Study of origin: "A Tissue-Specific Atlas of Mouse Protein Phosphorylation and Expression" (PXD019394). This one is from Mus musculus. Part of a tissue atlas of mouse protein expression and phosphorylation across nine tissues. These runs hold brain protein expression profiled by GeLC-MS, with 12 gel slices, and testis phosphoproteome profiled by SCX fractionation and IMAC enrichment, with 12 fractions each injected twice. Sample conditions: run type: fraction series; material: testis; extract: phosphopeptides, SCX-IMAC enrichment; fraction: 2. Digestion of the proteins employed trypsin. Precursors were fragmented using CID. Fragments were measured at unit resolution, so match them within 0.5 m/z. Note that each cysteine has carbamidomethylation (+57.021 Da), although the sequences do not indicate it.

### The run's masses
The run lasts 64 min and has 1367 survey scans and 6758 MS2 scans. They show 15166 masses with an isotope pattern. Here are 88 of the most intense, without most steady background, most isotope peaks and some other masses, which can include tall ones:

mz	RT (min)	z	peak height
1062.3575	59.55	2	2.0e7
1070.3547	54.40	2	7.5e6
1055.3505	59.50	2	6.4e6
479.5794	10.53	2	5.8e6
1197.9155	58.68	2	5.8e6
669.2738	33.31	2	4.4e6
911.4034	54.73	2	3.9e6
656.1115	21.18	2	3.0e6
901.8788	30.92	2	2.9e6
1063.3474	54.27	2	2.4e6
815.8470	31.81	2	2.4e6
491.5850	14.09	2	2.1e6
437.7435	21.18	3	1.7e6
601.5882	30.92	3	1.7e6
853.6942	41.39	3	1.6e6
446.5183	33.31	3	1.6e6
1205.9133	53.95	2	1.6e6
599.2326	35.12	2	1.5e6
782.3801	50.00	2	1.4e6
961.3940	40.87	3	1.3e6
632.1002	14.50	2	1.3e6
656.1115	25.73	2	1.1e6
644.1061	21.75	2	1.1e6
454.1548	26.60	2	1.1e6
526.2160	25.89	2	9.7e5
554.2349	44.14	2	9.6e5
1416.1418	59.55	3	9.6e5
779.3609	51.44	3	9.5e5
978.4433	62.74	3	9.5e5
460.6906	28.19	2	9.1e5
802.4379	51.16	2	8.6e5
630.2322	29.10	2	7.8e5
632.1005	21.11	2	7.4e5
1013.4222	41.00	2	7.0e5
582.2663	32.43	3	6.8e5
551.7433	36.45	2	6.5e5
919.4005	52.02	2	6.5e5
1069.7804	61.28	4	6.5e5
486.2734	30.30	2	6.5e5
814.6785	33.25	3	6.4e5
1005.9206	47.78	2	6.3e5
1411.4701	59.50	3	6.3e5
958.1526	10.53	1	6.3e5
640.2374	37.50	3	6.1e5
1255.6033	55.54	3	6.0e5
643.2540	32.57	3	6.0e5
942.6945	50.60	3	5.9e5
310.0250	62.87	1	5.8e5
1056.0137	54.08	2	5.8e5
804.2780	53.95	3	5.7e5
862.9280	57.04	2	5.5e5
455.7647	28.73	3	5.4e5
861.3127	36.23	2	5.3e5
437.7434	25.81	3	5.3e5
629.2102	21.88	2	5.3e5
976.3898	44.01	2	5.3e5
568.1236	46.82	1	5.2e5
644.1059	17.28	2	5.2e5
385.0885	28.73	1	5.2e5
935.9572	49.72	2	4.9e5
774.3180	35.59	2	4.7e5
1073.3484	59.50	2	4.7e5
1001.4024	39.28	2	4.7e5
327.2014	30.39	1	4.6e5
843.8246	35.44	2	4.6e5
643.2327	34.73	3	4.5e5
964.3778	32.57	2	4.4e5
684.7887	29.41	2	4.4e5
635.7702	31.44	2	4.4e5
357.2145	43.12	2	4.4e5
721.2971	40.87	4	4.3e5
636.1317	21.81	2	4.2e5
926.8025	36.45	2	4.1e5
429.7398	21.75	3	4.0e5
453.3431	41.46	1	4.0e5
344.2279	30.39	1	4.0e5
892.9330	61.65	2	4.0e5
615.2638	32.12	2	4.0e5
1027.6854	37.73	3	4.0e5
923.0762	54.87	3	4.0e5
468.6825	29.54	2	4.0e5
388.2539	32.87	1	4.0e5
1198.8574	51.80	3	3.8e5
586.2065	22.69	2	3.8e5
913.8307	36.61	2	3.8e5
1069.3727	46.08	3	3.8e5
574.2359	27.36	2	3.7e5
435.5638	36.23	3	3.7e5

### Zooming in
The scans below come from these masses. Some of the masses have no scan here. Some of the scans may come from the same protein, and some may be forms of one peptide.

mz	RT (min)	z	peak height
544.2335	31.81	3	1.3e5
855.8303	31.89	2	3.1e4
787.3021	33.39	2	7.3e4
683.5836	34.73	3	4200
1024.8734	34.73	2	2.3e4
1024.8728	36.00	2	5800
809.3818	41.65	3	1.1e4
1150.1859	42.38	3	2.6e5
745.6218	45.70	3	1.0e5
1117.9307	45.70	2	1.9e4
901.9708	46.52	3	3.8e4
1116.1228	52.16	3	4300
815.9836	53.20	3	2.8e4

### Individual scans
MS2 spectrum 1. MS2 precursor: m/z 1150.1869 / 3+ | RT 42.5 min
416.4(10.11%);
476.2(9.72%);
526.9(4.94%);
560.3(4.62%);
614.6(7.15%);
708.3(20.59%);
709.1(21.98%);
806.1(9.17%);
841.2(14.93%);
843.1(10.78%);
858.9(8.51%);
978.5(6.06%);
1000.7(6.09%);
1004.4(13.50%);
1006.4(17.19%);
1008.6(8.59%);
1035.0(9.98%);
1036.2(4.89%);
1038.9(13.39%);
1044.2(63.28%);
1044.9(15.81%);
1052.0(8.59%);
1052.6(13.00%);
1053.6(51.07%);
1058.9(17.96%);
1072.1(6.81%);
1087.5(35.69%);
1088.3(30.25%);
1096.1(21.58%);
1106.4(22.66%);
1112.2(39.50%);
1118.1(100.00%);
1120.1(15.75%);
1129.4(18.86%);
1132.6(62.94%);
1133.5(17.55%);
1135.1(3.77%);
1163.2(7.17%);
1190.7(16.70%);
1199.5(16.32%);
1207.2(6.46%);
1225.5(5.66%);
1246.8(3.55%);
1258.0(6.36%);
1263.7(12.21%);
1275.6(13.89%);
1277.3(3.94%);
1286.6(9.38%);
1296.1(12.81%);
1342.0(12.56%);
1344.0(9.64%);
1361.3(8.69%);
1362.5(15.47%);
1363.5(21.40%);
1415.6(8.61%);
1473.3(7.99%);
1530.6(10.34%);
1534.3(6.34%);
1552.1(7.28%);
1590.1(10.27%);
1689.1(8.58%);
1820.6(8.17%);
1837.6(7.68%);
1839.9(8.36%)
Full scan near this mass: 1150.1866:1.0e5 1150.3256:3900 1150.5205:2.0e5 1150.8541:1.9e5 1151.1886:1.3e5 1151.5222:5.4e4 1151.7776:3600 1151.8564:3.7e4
Shortlist:
  AQSTNQTQTDSLSPS(ph)PNPVS(ph)PVPLNNPTSGPR | likely
From: Protein boule-like (Boll, Q924M5), if the peptide is right
Fragment matches:
416.4(10.11%) = y_4;
476.2(9.72%) = unknown;
526.9(4.94%) = y_10^2;
560.3(4.62%) = unknown;
614.6(7.15%) = unknown;
708.3(20.59%) = y_13^2;
709.1(21.98%) = y_14-H3PO4^2;
806.1(9.17%) = unknown;
841.2(14.93%) = b_8-H2O;
843.1(10.78%) = unknown;
858.9(8.51%) = unknown;
978.5(6.06%) = unknown;
1000.7(6.09%) = unknown;
1004.4(13.50%) = unknown;
1006.4(17.19%) = unknown;
1008.6(8.59%) = b_19-H2O^2;
1035.0(9.98%) = y_19-H2O^2;
1036.2(4.89%) = unknown;
1038.9(13.39%) = unknown;
1044.2(63.28%) = y_19^2;
1044.9(15.81%) = unknown;
1052.0(8.59%) = b_20-H3PO4^2;
1052.6(13.00%) = y_10;
1053.6(51.07%) = unknown;
1058.9(17.96%) = unknown;
1072.1(6.81%) = unknown;
1087.5(35.69%) = y_20^2;
1088.3(30.25%) = unknown;
1096.1(21.58%) = unknown;
1106.4(22.66%) = unknown;
1112.2(39.50%) = unknown;
1118.1(100.00%) = unknown;
1120.1(15.75%) = unknown;
1129.4(18.86%) = unknown;
1132.6(62.94%) = unknown;
1133.5(17.55%) = unknown;
1135.1(3.77%) = y_21-H2O^2;
1163.2(7.17%) = unknown;
1190.7(16.70%) = unknown;
1199.5(16.32%) = b_22^2;
1207.2(6.46%) = unknown;
1225.5(5.66%) = unknown;
1246.8(3.55%) = y_24-H3PO4^2;
1258.0(6.36%) = unknown;
1263.7(12.21%) = unknown;
1275.6(13.89%) = b_12;
1277.3(3.94%) = unknown;
1286.6(9.38%) = y_24-H2O^2;
1296.1(12.81%) = y_24^2;
1342.0(12.56%) = unknown;
1344.0(9.64%) = unknown;
1361.3(8.69%) = b_25^2 or y_26-H3PO4^2;
1362.5(15.47%) = b_13;
1363.5(21.40%) = unknown;
1415.6(8.61%) = y_13;
1473.3(7.99%) = unknown;
1530.6(10.34%) = unknown;
1534.3(6.34%) = unknown;
1552.1(7.28%) = unknown;
1590.1(10.27%) = unknown;
1689.1(8.58%) = y_31^2;
1820.6(8.17%) = unknown;
1837.6(7.68%) = b_17;
1839.9(8.36%) = unknown

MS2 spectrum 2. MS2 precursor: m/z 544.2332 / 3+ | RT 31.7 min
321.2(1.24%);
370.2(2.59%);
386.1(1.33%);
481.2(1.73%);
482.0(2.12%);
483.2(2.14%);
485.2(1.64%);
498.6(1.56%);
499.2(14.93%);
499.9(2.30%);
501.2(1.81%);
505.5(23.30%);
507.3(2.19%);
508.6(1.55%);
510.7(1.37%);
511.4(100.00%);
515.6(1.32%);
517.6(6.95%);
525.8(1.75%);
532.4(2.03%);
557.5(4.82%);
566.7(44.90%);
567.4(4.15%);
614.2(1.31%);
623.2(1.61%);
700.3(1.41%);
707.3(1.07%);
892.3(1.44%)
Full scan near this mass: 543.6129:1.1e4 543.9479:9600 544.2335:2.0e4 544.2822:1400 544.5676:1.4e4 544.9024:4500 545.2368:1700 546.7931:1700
Shortlist:
  VTNAIS(ph)PESS(ph)PGVGR | likely
  VTNAIS(ph)PES(ph)SPGVGR | unlikely
These differ only in where the modification sits.
From: Pericentriolar material 1 protein (Pcm1, Q9R0L6)
Fragment matches (best match):
321.2(1.24%) = unknown;
370.2(2.59%) = unknown;
386.1(1.33%) = unknown;
481.2(1.73%) = unknown;
482.0(2.12%) = unknown;
483.2(2.14%) = y_9^2;
485.2(1.64%) = unknown;
498.6(1.56%) = unknown;
499.2(14.93%) = b_5;
499.9(2.30%) = unknown;
501.2(1.81%) = unknown;
505.5(23.30%) = unknown;
507.3(2.19%) = unknown;
508.6(1.55%) = unknown;
510.7(1.37%) = unknown;
511.4(100.00%) = p-H3PO4^3;
515.6(1.32%) = unknown;
517.6(6.95%) = y_10-H3PO4^2;
525.8(1.75%) = unknown;
532.4(2.03%) = unknown;
557.5(4.82%) = y_10-H2O^2;
566.7(44.90%) = y_10^2;
567.4(4.15%) = unknown;
614.2(1.31%) = unknown;
623.2(1.61%) = unknown;
700.3(1.41%) = unknown;
707.3(1.07%) = unknown;
892.3(1.44%) = unknown

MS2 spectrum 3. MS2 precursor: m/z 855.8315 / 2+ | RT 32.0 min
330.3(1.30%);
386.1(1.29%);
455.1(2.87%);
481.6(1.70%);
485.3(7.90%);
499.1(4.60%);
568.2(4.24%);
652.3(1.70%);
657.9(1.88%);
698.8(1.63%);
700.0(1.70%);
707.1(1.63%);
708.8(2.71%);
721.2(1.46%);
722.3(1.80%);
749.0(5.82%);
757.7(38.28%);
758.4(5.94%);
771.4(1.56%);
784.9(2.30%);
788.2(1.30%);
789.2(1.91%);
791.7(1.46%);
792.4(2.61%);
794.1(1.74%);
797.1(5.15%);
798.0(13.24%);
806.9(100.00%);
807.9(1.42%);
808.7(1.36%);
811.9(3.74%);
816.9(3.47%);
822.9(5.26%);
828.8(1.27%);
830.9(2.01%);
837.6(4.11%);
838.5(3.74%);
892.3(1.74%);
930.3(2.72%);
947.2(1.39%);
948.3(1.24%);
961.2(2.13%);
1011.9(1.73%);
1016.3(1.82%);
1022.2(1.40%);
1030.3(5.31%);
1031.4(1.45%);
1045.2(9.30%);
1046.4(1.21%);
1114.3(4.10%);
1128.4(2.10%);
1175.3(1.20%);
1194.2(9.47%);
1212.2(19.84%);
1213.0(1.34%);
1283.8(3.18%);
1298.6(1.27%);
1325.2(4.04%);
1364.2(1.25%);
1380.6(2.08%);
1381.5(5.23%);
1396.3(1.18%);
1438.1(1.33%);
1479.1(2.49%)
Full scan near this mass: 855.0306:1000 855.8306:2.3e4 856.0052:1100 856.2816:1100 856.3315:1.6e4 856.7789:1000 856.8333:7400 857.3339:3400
Shortlist:
  VTNAIS(ph)PES(ph)S(ph)PGVGR | confident
From: Pericentriolar material 1 protein (Pcm1, Q9R0L6)
Fragment matches:
330.3(1.30%) = unknown;
386.1(1.29%) = unknown;
455.1(2.87%) = unknown;
481.6(1.70%) = unknown;
485.3(7.90%) = y_5;
499.1(4.60%) = b_5;
568.2(4.24%) = b_6-H3PO4;
652.3(1.70%) = unknown;
657.9(1.88%) = unknown;
698.8(1.63%) = unknown;
700.0(1.70%) = unknown;
707.1(1.63%) = unknown;
708.8(2.71%) = unknown;
721.2(1.46%) = y_7-H3PO4;
722.3(1.80%) = unknown;
749.0(5.82%) = unknown;
757.7(38.28%) = y_14-H3PO4^2;
758.4(5.94%) = unknown;
771.4(1.56%) = unknown;
784.9(2.30%) = unknown;
788.2(1.30%) = unknown;
789.2(1.91%) = unknown;
791.7(1.46%) = unknown;
792.4(2.61%) = unknown;
794.1(1.74%) = unknown;
797.1(5.15%) = unknown;
798.0(13.24%) = y_14-NH3^2;
806.9(100.00%) = p-H3PO4^2;
807.9(1.42%) = unknown;
808.7(1.36%) = unknown;
811.9(3.74%) = unknown;
816.9(3.47%) = unknown;
822.9(5.26%) = unknown;
828.8(1.27%) = unknown;
830.9(2.01%) = unknown;
837.6(4.11%) = unknown;
838.5(3.74%) = unknown;
892.3(1.74%) = unknown;
930.3(2.72%) = y_8-H2O;
947.2(1.39%) = y_9-H3PO4;
948.3(1.24%) = unknown;
961.2(2.13%) = b_9-H3PO4;
1011.9(1.73%) = unknown;
1016.3(1.82%) = unknown;
1022.2(1.40%) = unknown;
1030.3(5.31%) = unknown;
1031.4(1.45%) = unknown;
1045.2(9.30%) = y_9;
1046.4(1.21%) = y_9+i;
1114.3(4.10%) = y_10-H3PO4;
1128.4(2.10%) = b_10-H3PO4;
1175.3(1.20%) = unknown;
1194.2(9.47%) = y_10-H2O;
1212.2(19.84%) = y_10;
1213.0(1.34%) = y_10+i;
1283.8(3.18%) = unknown;
1298.6(1.27%) = unknown;
1325.2(4.04%) = y_11;
1364.2(1.25%) = unknown;
1380.6(2.08%) = unknown;
1381.5(5.23%) = b_13-H3PO4;
1396.3(1.18%) = unknown;
1438.1(1.33%) = unknown;
1479.1(2.49%) = unknown

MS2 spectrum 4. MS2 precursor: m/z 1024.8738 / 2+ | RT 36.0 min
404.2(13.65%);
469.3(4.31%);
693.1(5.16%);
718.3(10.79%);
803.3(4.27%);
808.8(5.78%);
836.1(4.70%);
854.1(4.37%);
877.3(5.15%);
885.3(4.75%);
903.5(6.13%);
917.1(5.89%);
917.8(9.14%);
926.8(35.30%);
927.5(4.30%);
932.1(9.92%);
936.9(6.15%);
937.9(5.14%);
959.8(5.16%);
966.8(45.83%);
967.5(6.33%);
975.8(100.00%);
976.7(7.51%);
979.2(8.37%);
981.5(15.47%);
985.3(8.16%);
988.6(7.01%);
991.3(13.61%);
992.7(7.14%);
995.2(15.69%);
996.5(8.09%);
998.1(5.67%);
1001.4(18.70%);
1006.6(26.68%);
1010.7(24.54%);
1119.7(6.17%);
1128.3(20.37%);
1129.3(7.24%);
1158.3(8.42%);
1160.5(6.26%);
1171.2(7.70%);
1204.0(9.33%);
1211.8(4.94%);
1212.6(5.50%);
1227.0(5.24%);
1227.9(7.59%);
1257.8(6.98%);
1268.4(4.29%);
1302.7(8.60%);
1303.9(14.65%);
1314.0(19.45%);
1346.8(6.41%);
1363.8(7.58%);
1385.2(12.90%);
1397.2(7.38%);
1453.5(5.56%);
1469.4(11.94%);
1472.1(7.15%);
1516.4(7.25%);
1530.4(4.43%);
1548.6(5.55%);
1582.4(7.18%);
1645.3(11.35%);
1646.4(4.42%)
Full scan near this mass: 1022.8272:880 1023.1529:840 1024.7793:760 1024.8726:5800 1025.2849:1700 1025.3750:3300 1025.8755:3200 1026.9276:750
Shortlist:
  NIGYESASVSS(ph)T(ph)CEPCK | unlikely
  NIGYESASVS(ph)S(ph)TCEPCK | unlikely
  NIGYESASVS(ph)ST(ph)CEPCK | unlikely
  NIGYESAS(ph)VSS(ph)TCEPCK | unlikely
These differ only in where the modification sits.
From: Pericentriolar material 1 protein (Pcm1, Q9R0L6)
Fragment matches (best match):
404.2(13.65%) = y_3;
469.3(4.31%) = unknown;
693.1(5.16%) = y_5;
718.3(10.79%) = b_7-NH3;
803.3(4.27%) = unknown;
808.8(5.78%) = unknown;
836.1(4.70%) = unknown;
854.1(4.37%) = unknown;
877.3(5.15%) = unknown;
885.3(4.75%) = unknown;
903.5(6.13%) = unknown;
917.1(5.89%) = unknown;
917.8(9.14%) = unknown;
926.8(35.30%) = unknown;
927.5(4.30%) = unknown;
932.1(9.92%) = unknown;
936.9(6.15%) = unknown;
937.9(5.14%) = unknown;
959.8(5.16%) = unknown;
966.8(45.83%) = unknown;
967.5(6.33%) = unknown;
975.8(100.00%) = p-H3PO4^2;
976.7(7.51%) = unknown;
979.2(8.37%) = unknown;
981.5(15.47%) = unknown;
985.3(8.16%) = unknown;
988.6(7.01%) = unknown;
991.3(13.61%) = b_10-NH3;
992.7(7.14%) = unknown;
995.2(15.69%) = unknown;
996.5(8.09%) = unknown;
998.1(5.67%) = unknown;
1001.4(18.70%) = unknown;
1006.6(26.68%) = unknown;
1010.7(24.54%) = unknown;
1119.7(6.17%) = unknown;
1128.3(20.37%) = y_8;
1129.3(7.24%) = unknown;
1158.3(8.42%) = b_11-NH3;
1160.5(6.26%) = unknown;
1171.2(7.70%) = unknown;
1204.0(9.33%) = unknown;
1211.8(4.94%) = unknown;
1212.6(5.50%) = unknown;
1227.0(5.24%) = y_9;
1227.9(7.59%) = unknown;
1257.8(6.98%) = unknown;
1268.4(4.29%) = unknown;
1302.7(8.60%) = unknown;
1303.9(14.65%) = unknown;
1314.0(19.45%) = y_10;
1346.8(6.41%) = unknown;
1363.8(7.58%) = unknown;
1385.2(12.90%) = y_11;
1397.2(7.38%) = unknown;
1453.5(5.56%) = unknown;
1469.4(11.94%) = unknown;
1472.1(7.15%) = unknown;
1516.4(7.25%) = b_13;
1530.4(4.43%) = unknown;
1548.6(5.55%) = unknown;
1582.4(7.18%) = unknown;
1645.3(11.35%) = b_14;
1646.4(4.42%) = b_14+i

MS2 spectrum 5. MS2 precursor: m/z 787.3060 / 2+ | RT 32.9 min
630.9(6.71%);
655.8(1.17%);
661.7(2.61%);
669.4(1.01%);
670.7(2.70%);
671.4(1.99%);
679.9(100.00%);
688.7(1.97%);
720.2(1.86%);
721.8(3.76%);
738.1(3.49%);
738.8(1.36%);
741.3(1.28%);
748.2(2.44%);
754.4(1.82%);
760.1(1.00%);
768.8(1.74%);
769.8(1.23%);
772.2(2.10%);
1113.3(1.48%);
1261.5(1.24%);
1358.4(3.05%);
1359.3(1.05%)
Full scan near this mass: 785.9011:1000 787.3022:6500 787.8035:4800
Shortlist:
  SQPPYT(ph)DYVS(ph)TR | unlikely
  SQPPY(ph)TDYVS(ph)TR | unlikely
  SQPPYT(ph)DYVST(ph)R | unlikely
  SQPPYT(ph)DY(ph)VSTR | unlikely
These differ only in where the modification sits.
From: Serine/threonine-protein kinase MAK (Mak, Q04859), if the peptide is right
Fragment matches (best match):
630.9(6.71%) = y_10-H3PO4^2;
655.8(1.17%) = unknown;
661.7(2.61%) = unknown;
669.4(1.01%) = unknown;
670.7(2.70%) = unknown;
671.4(1.99%) = unknown;
679.9(100.00%) = y_10^2;
688.7(1.97%) = unknown;
720.2(1.86%) = unknown;
721.8(3.76%) = unknown;
738.1(3.49%) = unknown;
738.8(1.36%) = unknown;
741.3(1.28%) = unknown;
748.2(2.44%) = unknown;
754.4(1.82%) = b_6;
760.1(1.00%) = unknown;
768.8(1.74%) = unknown;
769.8(1.23%) = unknown;
772.2(2.10%) = unknown;
1113.3(1.48%) = unknown;
1261.5(1.24%) = unknown;
1358.4(3.05%) = y_10;
1359.3(1.05%) = y_10+i

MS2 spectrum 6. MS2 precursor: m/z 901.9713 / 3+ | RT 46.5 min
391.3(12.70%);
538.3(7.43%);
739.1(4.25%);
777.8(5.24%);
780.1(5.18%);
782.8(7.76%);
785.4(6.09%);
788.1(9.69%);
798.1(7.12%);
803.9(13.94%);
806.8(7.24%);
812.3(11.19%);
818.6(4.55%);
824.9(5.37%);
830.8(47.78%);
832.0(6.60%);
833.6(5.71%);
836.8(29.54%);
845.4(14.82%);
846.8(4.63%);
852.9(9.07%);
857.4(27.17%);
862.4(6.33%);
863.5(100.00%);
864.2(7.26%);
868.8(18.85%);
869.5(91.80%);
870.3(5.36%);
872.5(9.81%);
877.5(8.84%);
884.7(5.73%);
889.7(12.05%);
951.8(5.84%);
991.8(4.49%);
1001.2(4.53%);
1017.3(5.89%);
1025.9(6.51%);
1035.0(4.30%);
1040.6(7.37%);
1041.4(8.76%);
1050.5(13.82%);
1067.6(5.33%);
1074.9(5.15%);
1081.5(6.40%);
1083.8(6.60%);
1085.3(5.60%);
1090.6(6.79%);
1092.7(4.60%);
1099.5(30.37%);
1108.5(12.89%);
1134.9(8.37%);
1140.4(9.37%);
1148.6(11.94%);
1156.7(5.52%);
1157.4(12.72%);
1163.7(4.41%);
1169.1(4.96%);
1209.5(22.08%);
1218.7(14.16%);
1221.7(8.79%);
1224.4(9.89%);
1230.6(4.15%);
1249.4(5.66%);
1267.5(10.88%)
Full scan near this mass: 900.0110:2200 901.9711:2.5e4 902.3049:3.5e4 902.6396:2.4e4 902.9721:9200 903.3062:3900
Shortlist:
  AVS(ph)GYQSHDDSS(ph)DNS(ph)ECSFPFK | unlikely
  AVSGYQS(ph)HDDSS(ph)DNS(ph)ECSFPFK | unlikely
  AVS(ph)GYQSHDDS(ph)SDNS(ph)ECSFPFK | unlikely
  AVS(ph)GYQSHDDS(ph)S(ph)DNSECSFPFK | unlikely
These differ only in where the modification sits.
From: Zinc finger MYM-type protein 2 (Zmym2, Q9CU65), if the peptide is right
Fragment matches (best match):
391.3(12.70%) = y_3;
538.3(7.43%) = y_4;
739.1(4.25%) = unknown;
777.8(5.24%) = unknown;
780.1(5.18%) = unknown;
782.8(7.76%) = y_12^2;
785.4(6.09%) = y_6;
788.1(9.69%) = unknown;
798.1(7.12%) = unknown;
803.9(13.94%) = unknown;
806.8(7.24%) = unknown;
812.3(11.19%) = b_14^2 or b_8-H3PO4;
818.6(4.55%) = unknown;
824.9(5.37%) = unknown;
830.8(47.78%) = unknown;
832.0(6.60%) = unknown;
833.6(5.71%) = unknown;
836.8(29.54%) = unknown;
845.4(14.82%) = y_20^3;
846.8(4.63%) = b_15-H3PO4^2;
852.9(9.07%) = unknown;
857.4(27.17%) = unknown;
862.4(6.33%) = unknown;
863.5(100.00%) = unknown;
864.2(7.26%) = unknown;
868.8(18.85%) = unknown;
869.5(91.80%) = p-H3PO4^3;
870.3(5.36%) = unknown;
872.5(9.81%) = unknown;
877.5(8.84%) = unknown;
884.7(5.73%) = unknown;
889.7(12.05%) = unknown;
951.8(5.84%) = unknown;
991.8(4.49%) = unknown;
1001.2(4.53%) = unknown;
1017.3(5.89%) = unknown;
1025.9(6.51%) = unknown;
1035.0(4.30%) = b_18-H3PO4^2;
1040.6(7.37%) = b_17^2;
1041.4(8.76%) = unknown;
1050.5(13.82%) = unknown;
1067.6(5.33%) = unknown;
1074.9(5.15%) = unknown;
1081.5(6.40%) = y_8;
1083.8(6.60%) = b_18^2;
1085.3(5.60%) = unknown;
1090.6(6.79%) = unknown;
1092.7(4.60%) = unknown;
1099.5(30.37%) = unknown;
1108.5(12.89%) = b_19-H3PO4^2;
1134.9(8.37%) = y_19-H3PO4^2;
1140.4(9.37%) = b_10;
1148.6(11.94%) = b_19-H2O^2;
1156.7(5.52%) = unknown;
1157.4(12.72%) = b_19^2 or b_20-H3PO4^2;
1163.7(4.41%) = unknown;
1169.1(4.96%) = unknown;
1209.5(22.08%) = unknown;
1218.7(14.16%) = y_20-H3PO4^2;
1221.7(8.79%) = unknown;
1224.4(9.89%) = unknown;
1230.6(4.15%) = b_21-H3PO4^2;
1249.4(5.66%) = unknown;
1267.5(10.88%) = y_20^2

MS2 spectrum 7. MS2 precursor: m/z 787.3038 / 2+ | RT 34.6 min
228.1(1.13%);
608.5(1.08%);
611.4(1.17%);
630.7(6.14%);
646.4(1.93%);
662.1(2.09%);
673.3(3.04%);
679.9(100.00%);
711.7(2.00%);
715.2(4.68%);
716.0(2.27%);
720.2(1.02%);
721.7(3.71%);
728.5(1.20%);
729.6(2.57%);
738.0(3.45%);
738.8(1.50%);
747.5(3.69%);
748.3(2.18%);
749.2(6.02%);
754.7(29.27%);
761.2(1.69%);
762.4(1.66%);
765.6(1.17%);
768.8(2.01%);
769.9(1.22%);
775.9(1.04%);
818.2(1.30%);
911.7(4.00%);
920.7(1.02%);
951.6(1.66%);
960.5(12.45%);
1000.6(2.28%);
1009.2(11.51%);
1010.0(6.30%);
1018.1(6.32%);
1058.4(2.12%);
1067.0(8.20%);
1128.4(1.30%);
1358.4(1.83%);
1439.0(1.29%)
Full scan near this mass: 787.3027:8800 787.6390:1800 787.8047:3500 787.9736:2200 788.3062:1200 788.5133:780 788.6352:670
Shortlist:
  SQPPYT(ph)DYVS(ph)TR | unlikely
  SQPPYT(ph)DYVST(ph)R | unlikely
  SQPPY(ph)TDYVS(ph)TR | unlikely
  SQPPY(ph)T(ph)DYVSTR | unlikely
These differ only in where the modification sits.
From: Serine/threonine-protein kinase MAK (Mak, Q04859), if the peptide is right
Fragment matches (best match):
228.1(1.13%) = unknown;
608.5(1.08%) = unknown;
611.4(1.17%) = unknown;
630.7(6.14%) = y_10-H3PO4^2;
646.4(1.93%) = unknown;
662.1(2.09%) = unknown;
673.3(3.04%) = unknown;
679.9(100.00%) = y_10^2;
711.7(2.00%) = unknown;
715.2(4.68%) = unknown;
716.0(2.27%) = unknown;
720.2(1.02%) = unknown;
721.7(3.71%) = unknown;
728.5(1.20%) = unknown;
729.6(2.57%) = unknown;
738.0(3.45%) = unknown;
738.8(1.50%) = unknown;
747.5(3.69%) = unknown;
748.3(2.18%) = unknown;
749.2(6.02%) = unknown;
754.7(29.27%) = unknown;
761.2(1.69%) = unknown;
762.4(1.66%) = unknown;
765.6(1.17%) = unknown;
768.8(2.01%) = unknown;
769.9(1.22%) = unknown;
775.9(1.04%) = unknown;
818.2(1.30%) = unknown;
911.7(4.00%) = unknown;
920.7(1.02%) = unknown;
951.6(1.66%) = unknown;
960.5(12.45%) = unknown;
1000.6(2.28%) = unknown;
1009.2(11.51%) = unknown;
1010.0(6.30%) = unknown;
1018.1(6.32%) = unknown;
1058.4(2.12%) = unknown;
1067.0(8.20%) = unknown;
1128.4(1.30%) = unknown;
1358.4(1.83%) = unknown;
1439.0(1.29%) = unknown

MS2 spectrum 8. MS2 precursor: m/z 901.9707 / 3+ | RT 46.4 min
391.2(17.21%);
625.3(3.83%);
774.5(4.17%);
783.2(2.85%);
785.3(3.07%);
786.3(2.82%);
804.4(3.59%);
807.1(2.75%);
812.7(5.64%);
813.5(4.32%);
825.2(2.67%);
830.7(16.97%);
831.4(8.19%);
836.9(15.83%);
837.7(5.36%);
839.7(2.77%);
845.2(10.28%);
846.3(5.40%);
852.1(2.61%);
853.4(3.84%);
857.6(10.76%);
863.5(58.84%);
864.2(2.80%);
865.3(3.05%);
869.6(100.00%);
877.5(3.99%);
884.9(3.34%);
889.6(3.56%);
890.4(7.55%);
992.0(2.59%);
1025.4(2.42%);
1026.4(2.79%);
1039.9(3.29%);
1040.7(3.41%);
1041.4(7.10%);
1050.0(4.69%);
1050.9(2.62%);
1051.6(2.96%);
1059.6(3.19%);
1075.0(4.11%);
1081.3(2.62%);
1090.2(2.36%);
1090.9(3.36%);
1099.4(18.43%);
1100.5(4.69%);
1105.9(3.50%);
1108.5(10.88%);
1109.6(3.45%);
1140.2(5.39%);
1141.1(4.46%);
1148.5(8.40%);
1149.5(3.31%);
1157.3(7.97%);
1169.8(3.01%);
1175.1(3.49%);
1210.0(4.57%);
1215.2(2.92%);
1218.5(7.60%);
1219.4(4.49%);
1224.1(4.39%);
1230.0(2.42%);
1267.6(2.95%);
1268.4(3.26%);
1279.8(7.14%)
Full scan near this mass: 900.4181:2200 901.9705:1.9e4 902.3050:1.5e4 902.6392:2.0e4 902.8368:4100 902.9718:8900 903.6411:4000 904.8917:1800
Shortlist:
  AVSGYQS(ph)HDDSS(ph)DNS(ph)ECSFPFK | unlikely
  AVSGYQS(ph)HDDS(ph)SDNS(ph)ECSFPFK | unlikely
  AVSGYQS(ph)HDDS(ph)S(ph)DNSECSFPFK | unlikely
  AVSGY(ph)QSHDDS(ph)SDNS(ph)ECSFPFK | unlikely
These differ only in where the modification sits.
From: Zinc finger MYM-type protein 2 (Zmym2, Q9CU65), if the peptide is right
Fragment matches (best match):
391.2(17.21%) = y_3;
625.3(3.83%) = y_5;
774.5(4.17%) = unknown;
783.2(2.85%) = unknown;
785.3(3.07%) = y_6;
786.3(2.82%) = unknown;
804.4(3.59%) = unknown;
807.1(2.75%) = unknown;
812.7(5.64%) = unknown;
813.5(4.32%) = unknown;
825.2(2.67%) = unknown;
830.7(16.97%) = unknown;
831.4(8.19%) = y_13-H2O^2;
836.9(15.83%) = unknown;
837.7(5.36%) = unknown;
839.7(2.77%) = unknown;
845.2(10.28%) = y_20^3;
846.3(5.40%) = unknown;
852.1(2.61%) = unknown;
853.4(3.84%) = unknown;
857.6(10.76%) = unknown;
863.5(58.84%) = unknown;
864.2(2.80%) = unknown;
865.3(3.05%) = unknown;
869.6(100.00%) = p-H3PO4^3;
877.5(3.99%) = unknown;
884.9(3.34%) = unknown;
889.6(3.56%) = unknown;
890.4(7.55%) = unknown;
992.0(2.59%) = unknown;
1025.4(2.42%) = b_9;
1026.4(2.79%) = unknown;
1039.9(3.29%) = unknown;
1040.7(3.41%) = unknown;
1041.4(7.10%) = unknown;
1050.0(4.69%) = y_16^2;
1050.9(2.62%) = unknown;
1051.6(2.96%) = unknown;
1059.6(3.19%) = unknown;
1075.0(4.11%) = unknown;
1081.3(2.62%) = y_8;
1090.2(2.36%) = unknown;
1090.9(3.36%) = unknown;
1099.4(18.43%) = unknown;
1100.5(4.69%) = unknown;
1105.9(3.50%) = unknown;
1108.5(10.88%) = b_19-H3PO4^2;
1109.6(3.45%) = unknown;
1140.2(5.39%) = unknown;
1141.1(4.46%) = unknown;
1148.5(8.40%) = b_19-H2O^2;
1149.5(3.31%) = unknown;
1157.3(7.97%) = unknown;
1169.8(3.01%) = unknown;
1175.1(3.49%) = y_19-H3PO4^2;
1210.0(4.57%) = unknown;
1215.2(2.92%) = unknown;
1218.5(7.60%) = y_20-H3PO4^2;
1219.4(4.49%) = unknown;
1224.1(4.39%) = y_19^2;
1230.0(2.42%) = unknown;
1267.6(2.95%) = unknown;
1268.4(3.26%) = unknown;
1279.8(7.14%) = unknown

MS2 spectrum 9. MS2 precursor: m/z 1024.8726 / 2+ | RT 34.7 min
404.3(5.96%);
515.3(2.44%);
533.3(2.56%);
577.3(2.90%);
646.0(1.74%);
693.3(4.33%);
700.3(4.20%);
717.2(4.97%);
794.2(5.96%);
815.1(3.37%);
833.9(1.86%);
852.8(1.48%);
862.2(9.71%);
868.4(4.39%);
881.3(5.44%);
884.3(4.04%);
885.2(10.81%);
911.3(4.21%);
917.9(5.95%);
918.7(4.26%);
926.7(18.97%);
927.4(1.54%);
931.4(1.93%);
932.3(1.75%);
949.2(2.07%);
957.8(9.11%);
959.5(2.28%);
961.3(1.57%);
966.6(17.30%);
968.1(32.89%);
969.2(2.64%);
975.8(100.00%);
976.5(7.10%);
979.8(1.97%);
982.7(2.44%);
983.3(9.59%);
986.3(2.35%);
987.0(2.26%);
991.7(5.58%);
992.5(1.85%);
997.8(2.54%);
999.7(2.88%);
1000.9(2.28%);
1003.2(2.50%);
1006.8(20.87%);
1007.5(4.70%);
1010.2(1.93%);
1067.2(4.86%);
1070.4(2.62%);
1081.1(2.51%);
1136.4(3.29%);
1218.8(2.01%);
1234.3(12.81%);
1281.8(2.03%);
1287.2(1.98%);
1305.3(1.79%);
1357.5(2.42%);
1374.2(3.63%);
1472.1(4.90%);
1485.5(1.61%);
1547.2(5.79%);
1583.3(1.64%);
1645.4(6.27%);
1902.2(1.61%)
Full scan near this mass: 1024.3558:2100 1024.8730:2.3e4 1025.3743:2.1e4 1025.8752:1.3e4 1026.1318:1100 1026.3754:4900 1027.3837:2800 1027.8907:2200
Shortlist:
  NIGYES(ph)AS(ph)VSSTCEPCK | probable
From: Pericentriolar material 1 protein (Pcm1, Q9R0L6)
Fragment matches:
404.3(5.96%) = y_3;
515.3(2.44%) = unknown;
533.3(2.56%) = y_4;
577.3(2.90%) = b_5;
646.0(1.74%) = b_6-H3PO4;
693.3(4.33%) = y_5;
700.3(4.20%) = unknown;
717.2(4.97%) = b_7-H3PO4;
794.2(5.96%) = y_6;
815.1(3.37%) = b_7;
833.9(1.86%) = unknown;
852.8(1.48%) = unknown;
862.2(9.71%) = y_15-H3PO4^2;
868.4(4.39%) = unknown;
881.3(5.44%) = y_7;
884.3(4.04%) = b_8-H3PO4;
885.2(10.81%) = unknown;
911.3(4.21%) = y_15^2;
917.9(5.95%) = unknown;
918.7(4.26%) = unknown;
926.7(18.97%) = unknown;
927.4(1.54%) = unknown;
931.4(1.93%) = unknown;
932.3(1.75%) = unknown;
949.2(2.07%) = unknown;
957.8(9.11%) = unknown;
959.5(2.28%) = unknown;
961.3(1.57%) = unknown;
966.6(17.30%) = unknown;
968.1(32.89%) = y_8;
969.2(2.64%) = y_8+i;
975.8(100.00%) = p-H3PO4^2;
976.5(7.10%) = unknown;
979.8(1.97%) = unknown;
982.7(2.44%) = unknown;
983.3(9.59%) = b_9-H3PO4;
986.3(2.35%) = unknown;
987.0(2.26%) = unknown;
991.7(5.58%) = unknown;
992.5(1.85%) = unknown;
997.8(2.54%) = unknown;
999.7(2.88%) = unknown;
1000.9(2.28%) = unknown;
1003.2(2.50%) = unknown;
1006.8(20.87%) = unknown;
1007.5(4.70%) = unknown;
1010.2(1.93%) = unknown;
1067.2(4.86%) = y_9;
1070.4(2.62%) = b_10-H3PO4;
1081.1(2.51%) = b_9;
1136.4(3.29%) = y_10-H3PO4;
1218.8(2.01%) = unknown;
1234.3(12.81%) = y_10;
1281.8(2.03%) = unknown;
1287.2(1.98%) = unknown;
1305.3(1.79%) = unknown;
1357.5(2.42%) = unknown;
1374.2(3.63%) = y_12-H3PO4;
1472.1(4.90%) = unknown;
1485.5(1.61%) = unknown;
1547.2(5.79%) = unknown;
1583.3(1.64%) = unknown;
1645.4(6.27%) = b_14;
1902.2(1.61%) = unknown

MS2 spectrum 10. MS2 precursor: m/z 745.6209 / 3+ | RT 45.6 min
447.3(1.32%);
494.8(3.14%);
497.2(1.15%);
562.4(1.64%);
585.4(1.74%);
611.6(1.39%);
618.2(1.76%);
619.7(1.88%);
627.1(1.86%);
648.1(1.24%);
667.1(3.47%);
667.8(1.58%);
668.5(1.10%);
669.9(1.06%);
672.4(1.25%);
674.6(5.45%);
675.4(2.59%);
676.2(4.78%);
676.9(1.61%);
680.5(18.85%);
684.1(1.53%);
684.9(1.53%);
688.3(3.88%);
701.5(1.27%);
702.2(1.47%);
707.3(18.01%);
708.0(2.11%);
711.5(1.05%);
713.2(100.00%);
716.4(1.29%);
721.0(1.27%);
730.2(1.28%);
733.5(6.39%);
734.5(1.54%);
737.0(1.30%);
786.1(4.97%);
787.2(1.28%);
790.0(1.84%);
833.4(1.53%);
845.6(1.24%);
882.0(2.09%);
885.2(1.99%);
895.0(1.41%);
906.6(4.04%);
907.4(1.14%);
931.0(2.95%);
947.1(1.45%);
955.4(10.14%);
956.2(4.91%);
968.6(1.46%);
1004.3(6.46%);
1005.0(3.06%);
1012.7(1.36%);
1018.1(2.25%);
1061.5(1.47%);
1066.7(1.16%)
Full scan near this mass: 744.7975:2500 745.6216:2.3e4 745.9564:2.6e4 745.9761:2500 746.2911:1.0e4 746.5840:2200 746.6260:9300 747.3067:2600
Shortlist:
  INFS(ph)DLDQRS(ph)IGS(ph)DSQGR | probable
  INFS(ph)DLDQRS(ph)IGSDS(ph)QGR | unlikely
These differ only in where the modification sits.
From: Pericentriolar material 1 protein (Pcm1, Q9R0L6)
Fragment matches (best match):
447.3(1.32%) = unknown;
494.8(3.14%) = unknown;
497.2(1.15%) = unknown;
562.4(1.64%) = unknown;
585.4(1.74%) = unknown;
611.6(1.39%) = unknown;
618.2(1.76%) = unknown;
619.7(1.88%) = unknown;
627.1(1.86%) = unknown;
648.1(1.24%) = unknown;
667.1(3.47%) = unknown;
667.8(1.58%) = unknown;
668.5(1.10%) = unknown;
669.9(1.06%) = unknown;
672.4(1.25%) = unknown;
674.6(5.45%) = unknown;
675.4(2.59%) = unknown;
676.2(4.78%) = unknown;
676.9(1.61%) = unknown;
680.5(18.85%) = unknown;
684.1(1.53%) = unknown;
684.9(1.53%) = unknown;
688.3(3.88%) = y_7-H3PO4;
701.5(1.27%) = unknown;
702.2(1.47%) = unknown;
707.3(18.01%) = unknown;
708.0(2.11%) = unknown;
711.5(1.05%) = unknown;
713.2(100.00%) = p-H3PO4^3;
716.4(1.29%) = unknown;
721.0(1.27%) = unknown;
730.2(1.28%) = unknown;
733.5(6.39%) = y_12^2;
734.5(1.54%) = unknown;
737.0(1.30%) = unknown;
786.1(4.97%) = y_7;
787.2(1.28%) = y_7+i;
790.0(1.84%) = unknown;
833.4(1.53%) = unknown;
845.6(1.24%) = unknown;
882.0(2.09%) = y_15-H3PO4^2;
885.2(1.99%) = unknown;
895.0(1.41%) = unknown;
906.6(4.04%) = unknown;
907.4(1.14%) = unknown;
931.0(2.95%) = y_15^2;
947.1(1.45%) = unknown;
955.4(10.14%) = y_16-H3PO4^2;
956.2(4.91%) = unknown;
968.6(1.46%) = unknown;
1004.3(6.46%) = y_16^2;
1005.0(3.06%) = unknown;
1012.7(1.36%) = unknown;
1018.1(2.25%) = unknown;
1061.5(1.47%) = unknown;
1066.7(1.16%) = unknown

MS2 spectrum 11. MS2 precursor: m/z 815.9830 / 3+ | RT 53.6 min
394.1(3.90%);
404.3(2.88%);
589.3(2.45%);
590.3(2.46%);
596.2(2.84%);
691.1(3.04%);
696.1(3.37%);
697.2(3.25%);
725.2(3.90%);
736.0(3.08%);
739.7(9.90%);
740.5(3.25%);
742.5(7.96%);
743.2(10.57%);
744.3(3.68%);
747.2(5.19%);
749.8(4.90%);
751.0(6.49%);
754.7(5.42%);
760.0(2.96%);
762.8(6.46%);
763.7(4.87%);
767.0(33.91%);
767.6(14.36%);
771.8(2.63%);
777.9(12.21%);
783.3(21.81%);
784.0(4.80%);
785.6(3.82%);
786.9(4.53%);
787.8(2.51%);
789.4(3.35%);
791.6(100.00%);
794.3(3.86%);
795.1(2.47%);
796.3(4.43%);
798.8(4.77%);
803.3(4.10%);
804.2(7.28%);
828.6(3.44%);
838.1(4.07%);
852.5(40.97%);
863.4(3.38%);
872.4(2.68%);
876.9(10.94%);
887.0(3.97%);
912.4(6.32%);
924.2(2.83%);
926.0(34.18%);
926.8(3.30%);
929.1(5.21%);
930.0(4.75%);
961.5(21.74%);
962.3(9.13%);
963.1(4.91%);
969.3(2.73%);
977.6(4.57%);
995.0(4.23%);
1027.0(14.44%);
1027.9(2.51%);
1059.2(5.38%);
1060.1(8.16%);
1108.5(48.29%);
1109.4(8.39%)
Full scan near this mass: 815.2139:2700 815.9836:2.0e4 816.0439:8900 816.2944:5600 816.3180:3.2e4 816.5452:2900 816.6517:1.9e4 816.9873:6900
Shortlist:
  TEYMAFPKPFES(ph)S(ph)S(ph)SLGAEK | unlikely
  TEYMAFPKPFES(ph)S(ph)SS(ph)LGAEK | unlikely
  TEYMAFPKPFES(ph)SS(ph)S(ph)LGAEK | unlikely
  TEYMAFPKPFESS(ph)S(ph)S(ph)LGAEK | unlikely
These differ only in where the modification sits.
From: Pericentriolar material 1 protein (Pcm1, Q9R0L6)
Fragment matches (best match):
394.1(3.90%) = b_3;
404.3(2.88%) = y_4;
589.3(2.45%) = unknown;
590.3(2.46%) = unknown;
596.2(2.84%) = b_5;
691.1(3.04%) = unknown;
696.1(3.37%) = unknown;
697.2(3.25%) = unknown;
725.2(3.90%) = unknown;
736.0(3.08%) = unknown;
739.7(9.90%) = y_12^2 or y_18^3;
740.5(3.25%) = unknown;
742.5(7.96%) = unknown;
743.2(10.57%) = b_6;
744.3(3.68%) = b_6+i;
747.2(5.19%) = unknown;
749.8(4.90%) = unknown;
751.0(6.49%) = unknown;
754.7(5.42%) = unknown;
760.0(2.96%) = unknown;
762.8(6.46%) = unknown;
763.7(4.87%) = unknown;
767.0(33.91%) = unknown;
767.6(14.36%) = unknown;
771.8(2.63%) = unknown;
777.9(12.21%) = unknown;
783.3(21.81%) = p-H3PO4^3;
784.0(4.80%) = unknown;
785.6(3.82%) = unknown;
786.9(4.53%) = unknown;
787.8(2.51%) = unknown;
789.4(3.35%) = b_13-H3PO4^2;
791.6(100.00%) = unknown;
794.3(3.86%) = unknown;
795.1(2.47%) = unknown;
796.3(4.43%) = unknown;
798.8(4.77%) = unknown;
803.3(4.10%) = unknown;
804.2(7.28%) = unknown;
828.6(3.44%) = unknown;
838.1(4.07%) = unknown;
852.5(40.97%) = y_14^2;
863.4(3.38%) = unknown;
872.4(2.68%) = unknown;
876.9(10.94%) = y_15-H3PO4^2;
887.0(3.97%) = unknown;
912.4(6.32%) = unknown;
924.2(2.83%) = unknown;
926.0(34.18%) = y_15^2;
926.8(3.30%) = unknown;
929.1(5.21%) = unknown;
930.0(4.75%) = unknown;
961.5(21.74%) = y_16^2;
962.3(9.13%) = unknown;
963.1(4.91%) = unknown;
969.3(2.73%) = unknown;
977.6(4.57%) = unknown;
995.0(4.23%) = unknown;
1027.0(14.44%) = y_17^2;
1027.9(2.51%) = unknown;
1059.2(5.38%) = unknown;
1060.1(8.16%) = unknown;
1108.5(48.29%) = y_18^2;
1109.4(8.39%) = unknown

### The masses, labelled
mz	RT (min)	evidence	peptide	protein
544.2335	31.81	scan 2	VTNAIS(ph)PESS(ph)PGVGR (site uncertain)	Pcm1
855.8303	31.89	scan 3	VTNAIS(ph)PES(ph)S(ph)PGVGR	Pcm1
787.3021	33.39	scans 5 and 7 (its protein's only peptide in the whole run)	SQPPYT(ph)DYVS(ph)TR (only a guess)	Mak, if the peptide is right (rests on one peptide)
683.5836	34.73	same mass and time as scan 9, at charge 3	NIGYES(ph)AS(ph)VSSTCEPCK	Pcm1
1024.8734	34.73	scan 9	NIGYES(ph)AS(ph)VSSTCEPCK	Pcm1
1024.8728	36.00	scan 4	NIGYESASVSS(ph)T(ph)CEPCK (site uncertain)	Pcm1
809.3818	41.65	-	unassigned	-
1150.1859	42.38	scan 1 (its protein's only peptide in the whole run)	AQSTNQTQTDSLSPS(ph)PNPVS(ph)PVPLNNPTSGPR (uncertain)	Boll, if the peptide is right (rests on one peptide)
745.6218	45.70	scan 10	INFS(ph)DLDQRS(ph)IGS(ph)DSQGR (site uncertain)	Pcm1
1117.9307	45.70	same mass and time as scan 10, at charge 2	INFS(ph)DLDQRS(ph)IGS(ph)DSQGR (site uncertain)	Pcm1
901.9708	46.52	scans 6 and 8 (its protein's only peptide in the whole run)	AVS(ph)GYQSHDDSS(ph)DNS(ph)ECSFPFK (only a guess)	Zmym2, if the peptide is right (rests on one peptide)
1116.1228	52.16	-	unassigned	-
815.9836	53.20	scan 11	TEYMAFPKPFES(ph)S(ph)S(ph)SLGAEK (site uncertain)	Pcm1

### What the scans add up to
- Scans 2, 3, 4, 9, 10 and 11: 4 peptides of Pericentriolar material 1 protein (Pcm1, Q9R0L6). These scans cover residues 60-74, 107-124, 1171-1190 and 1310-1326 of its 2025 residues.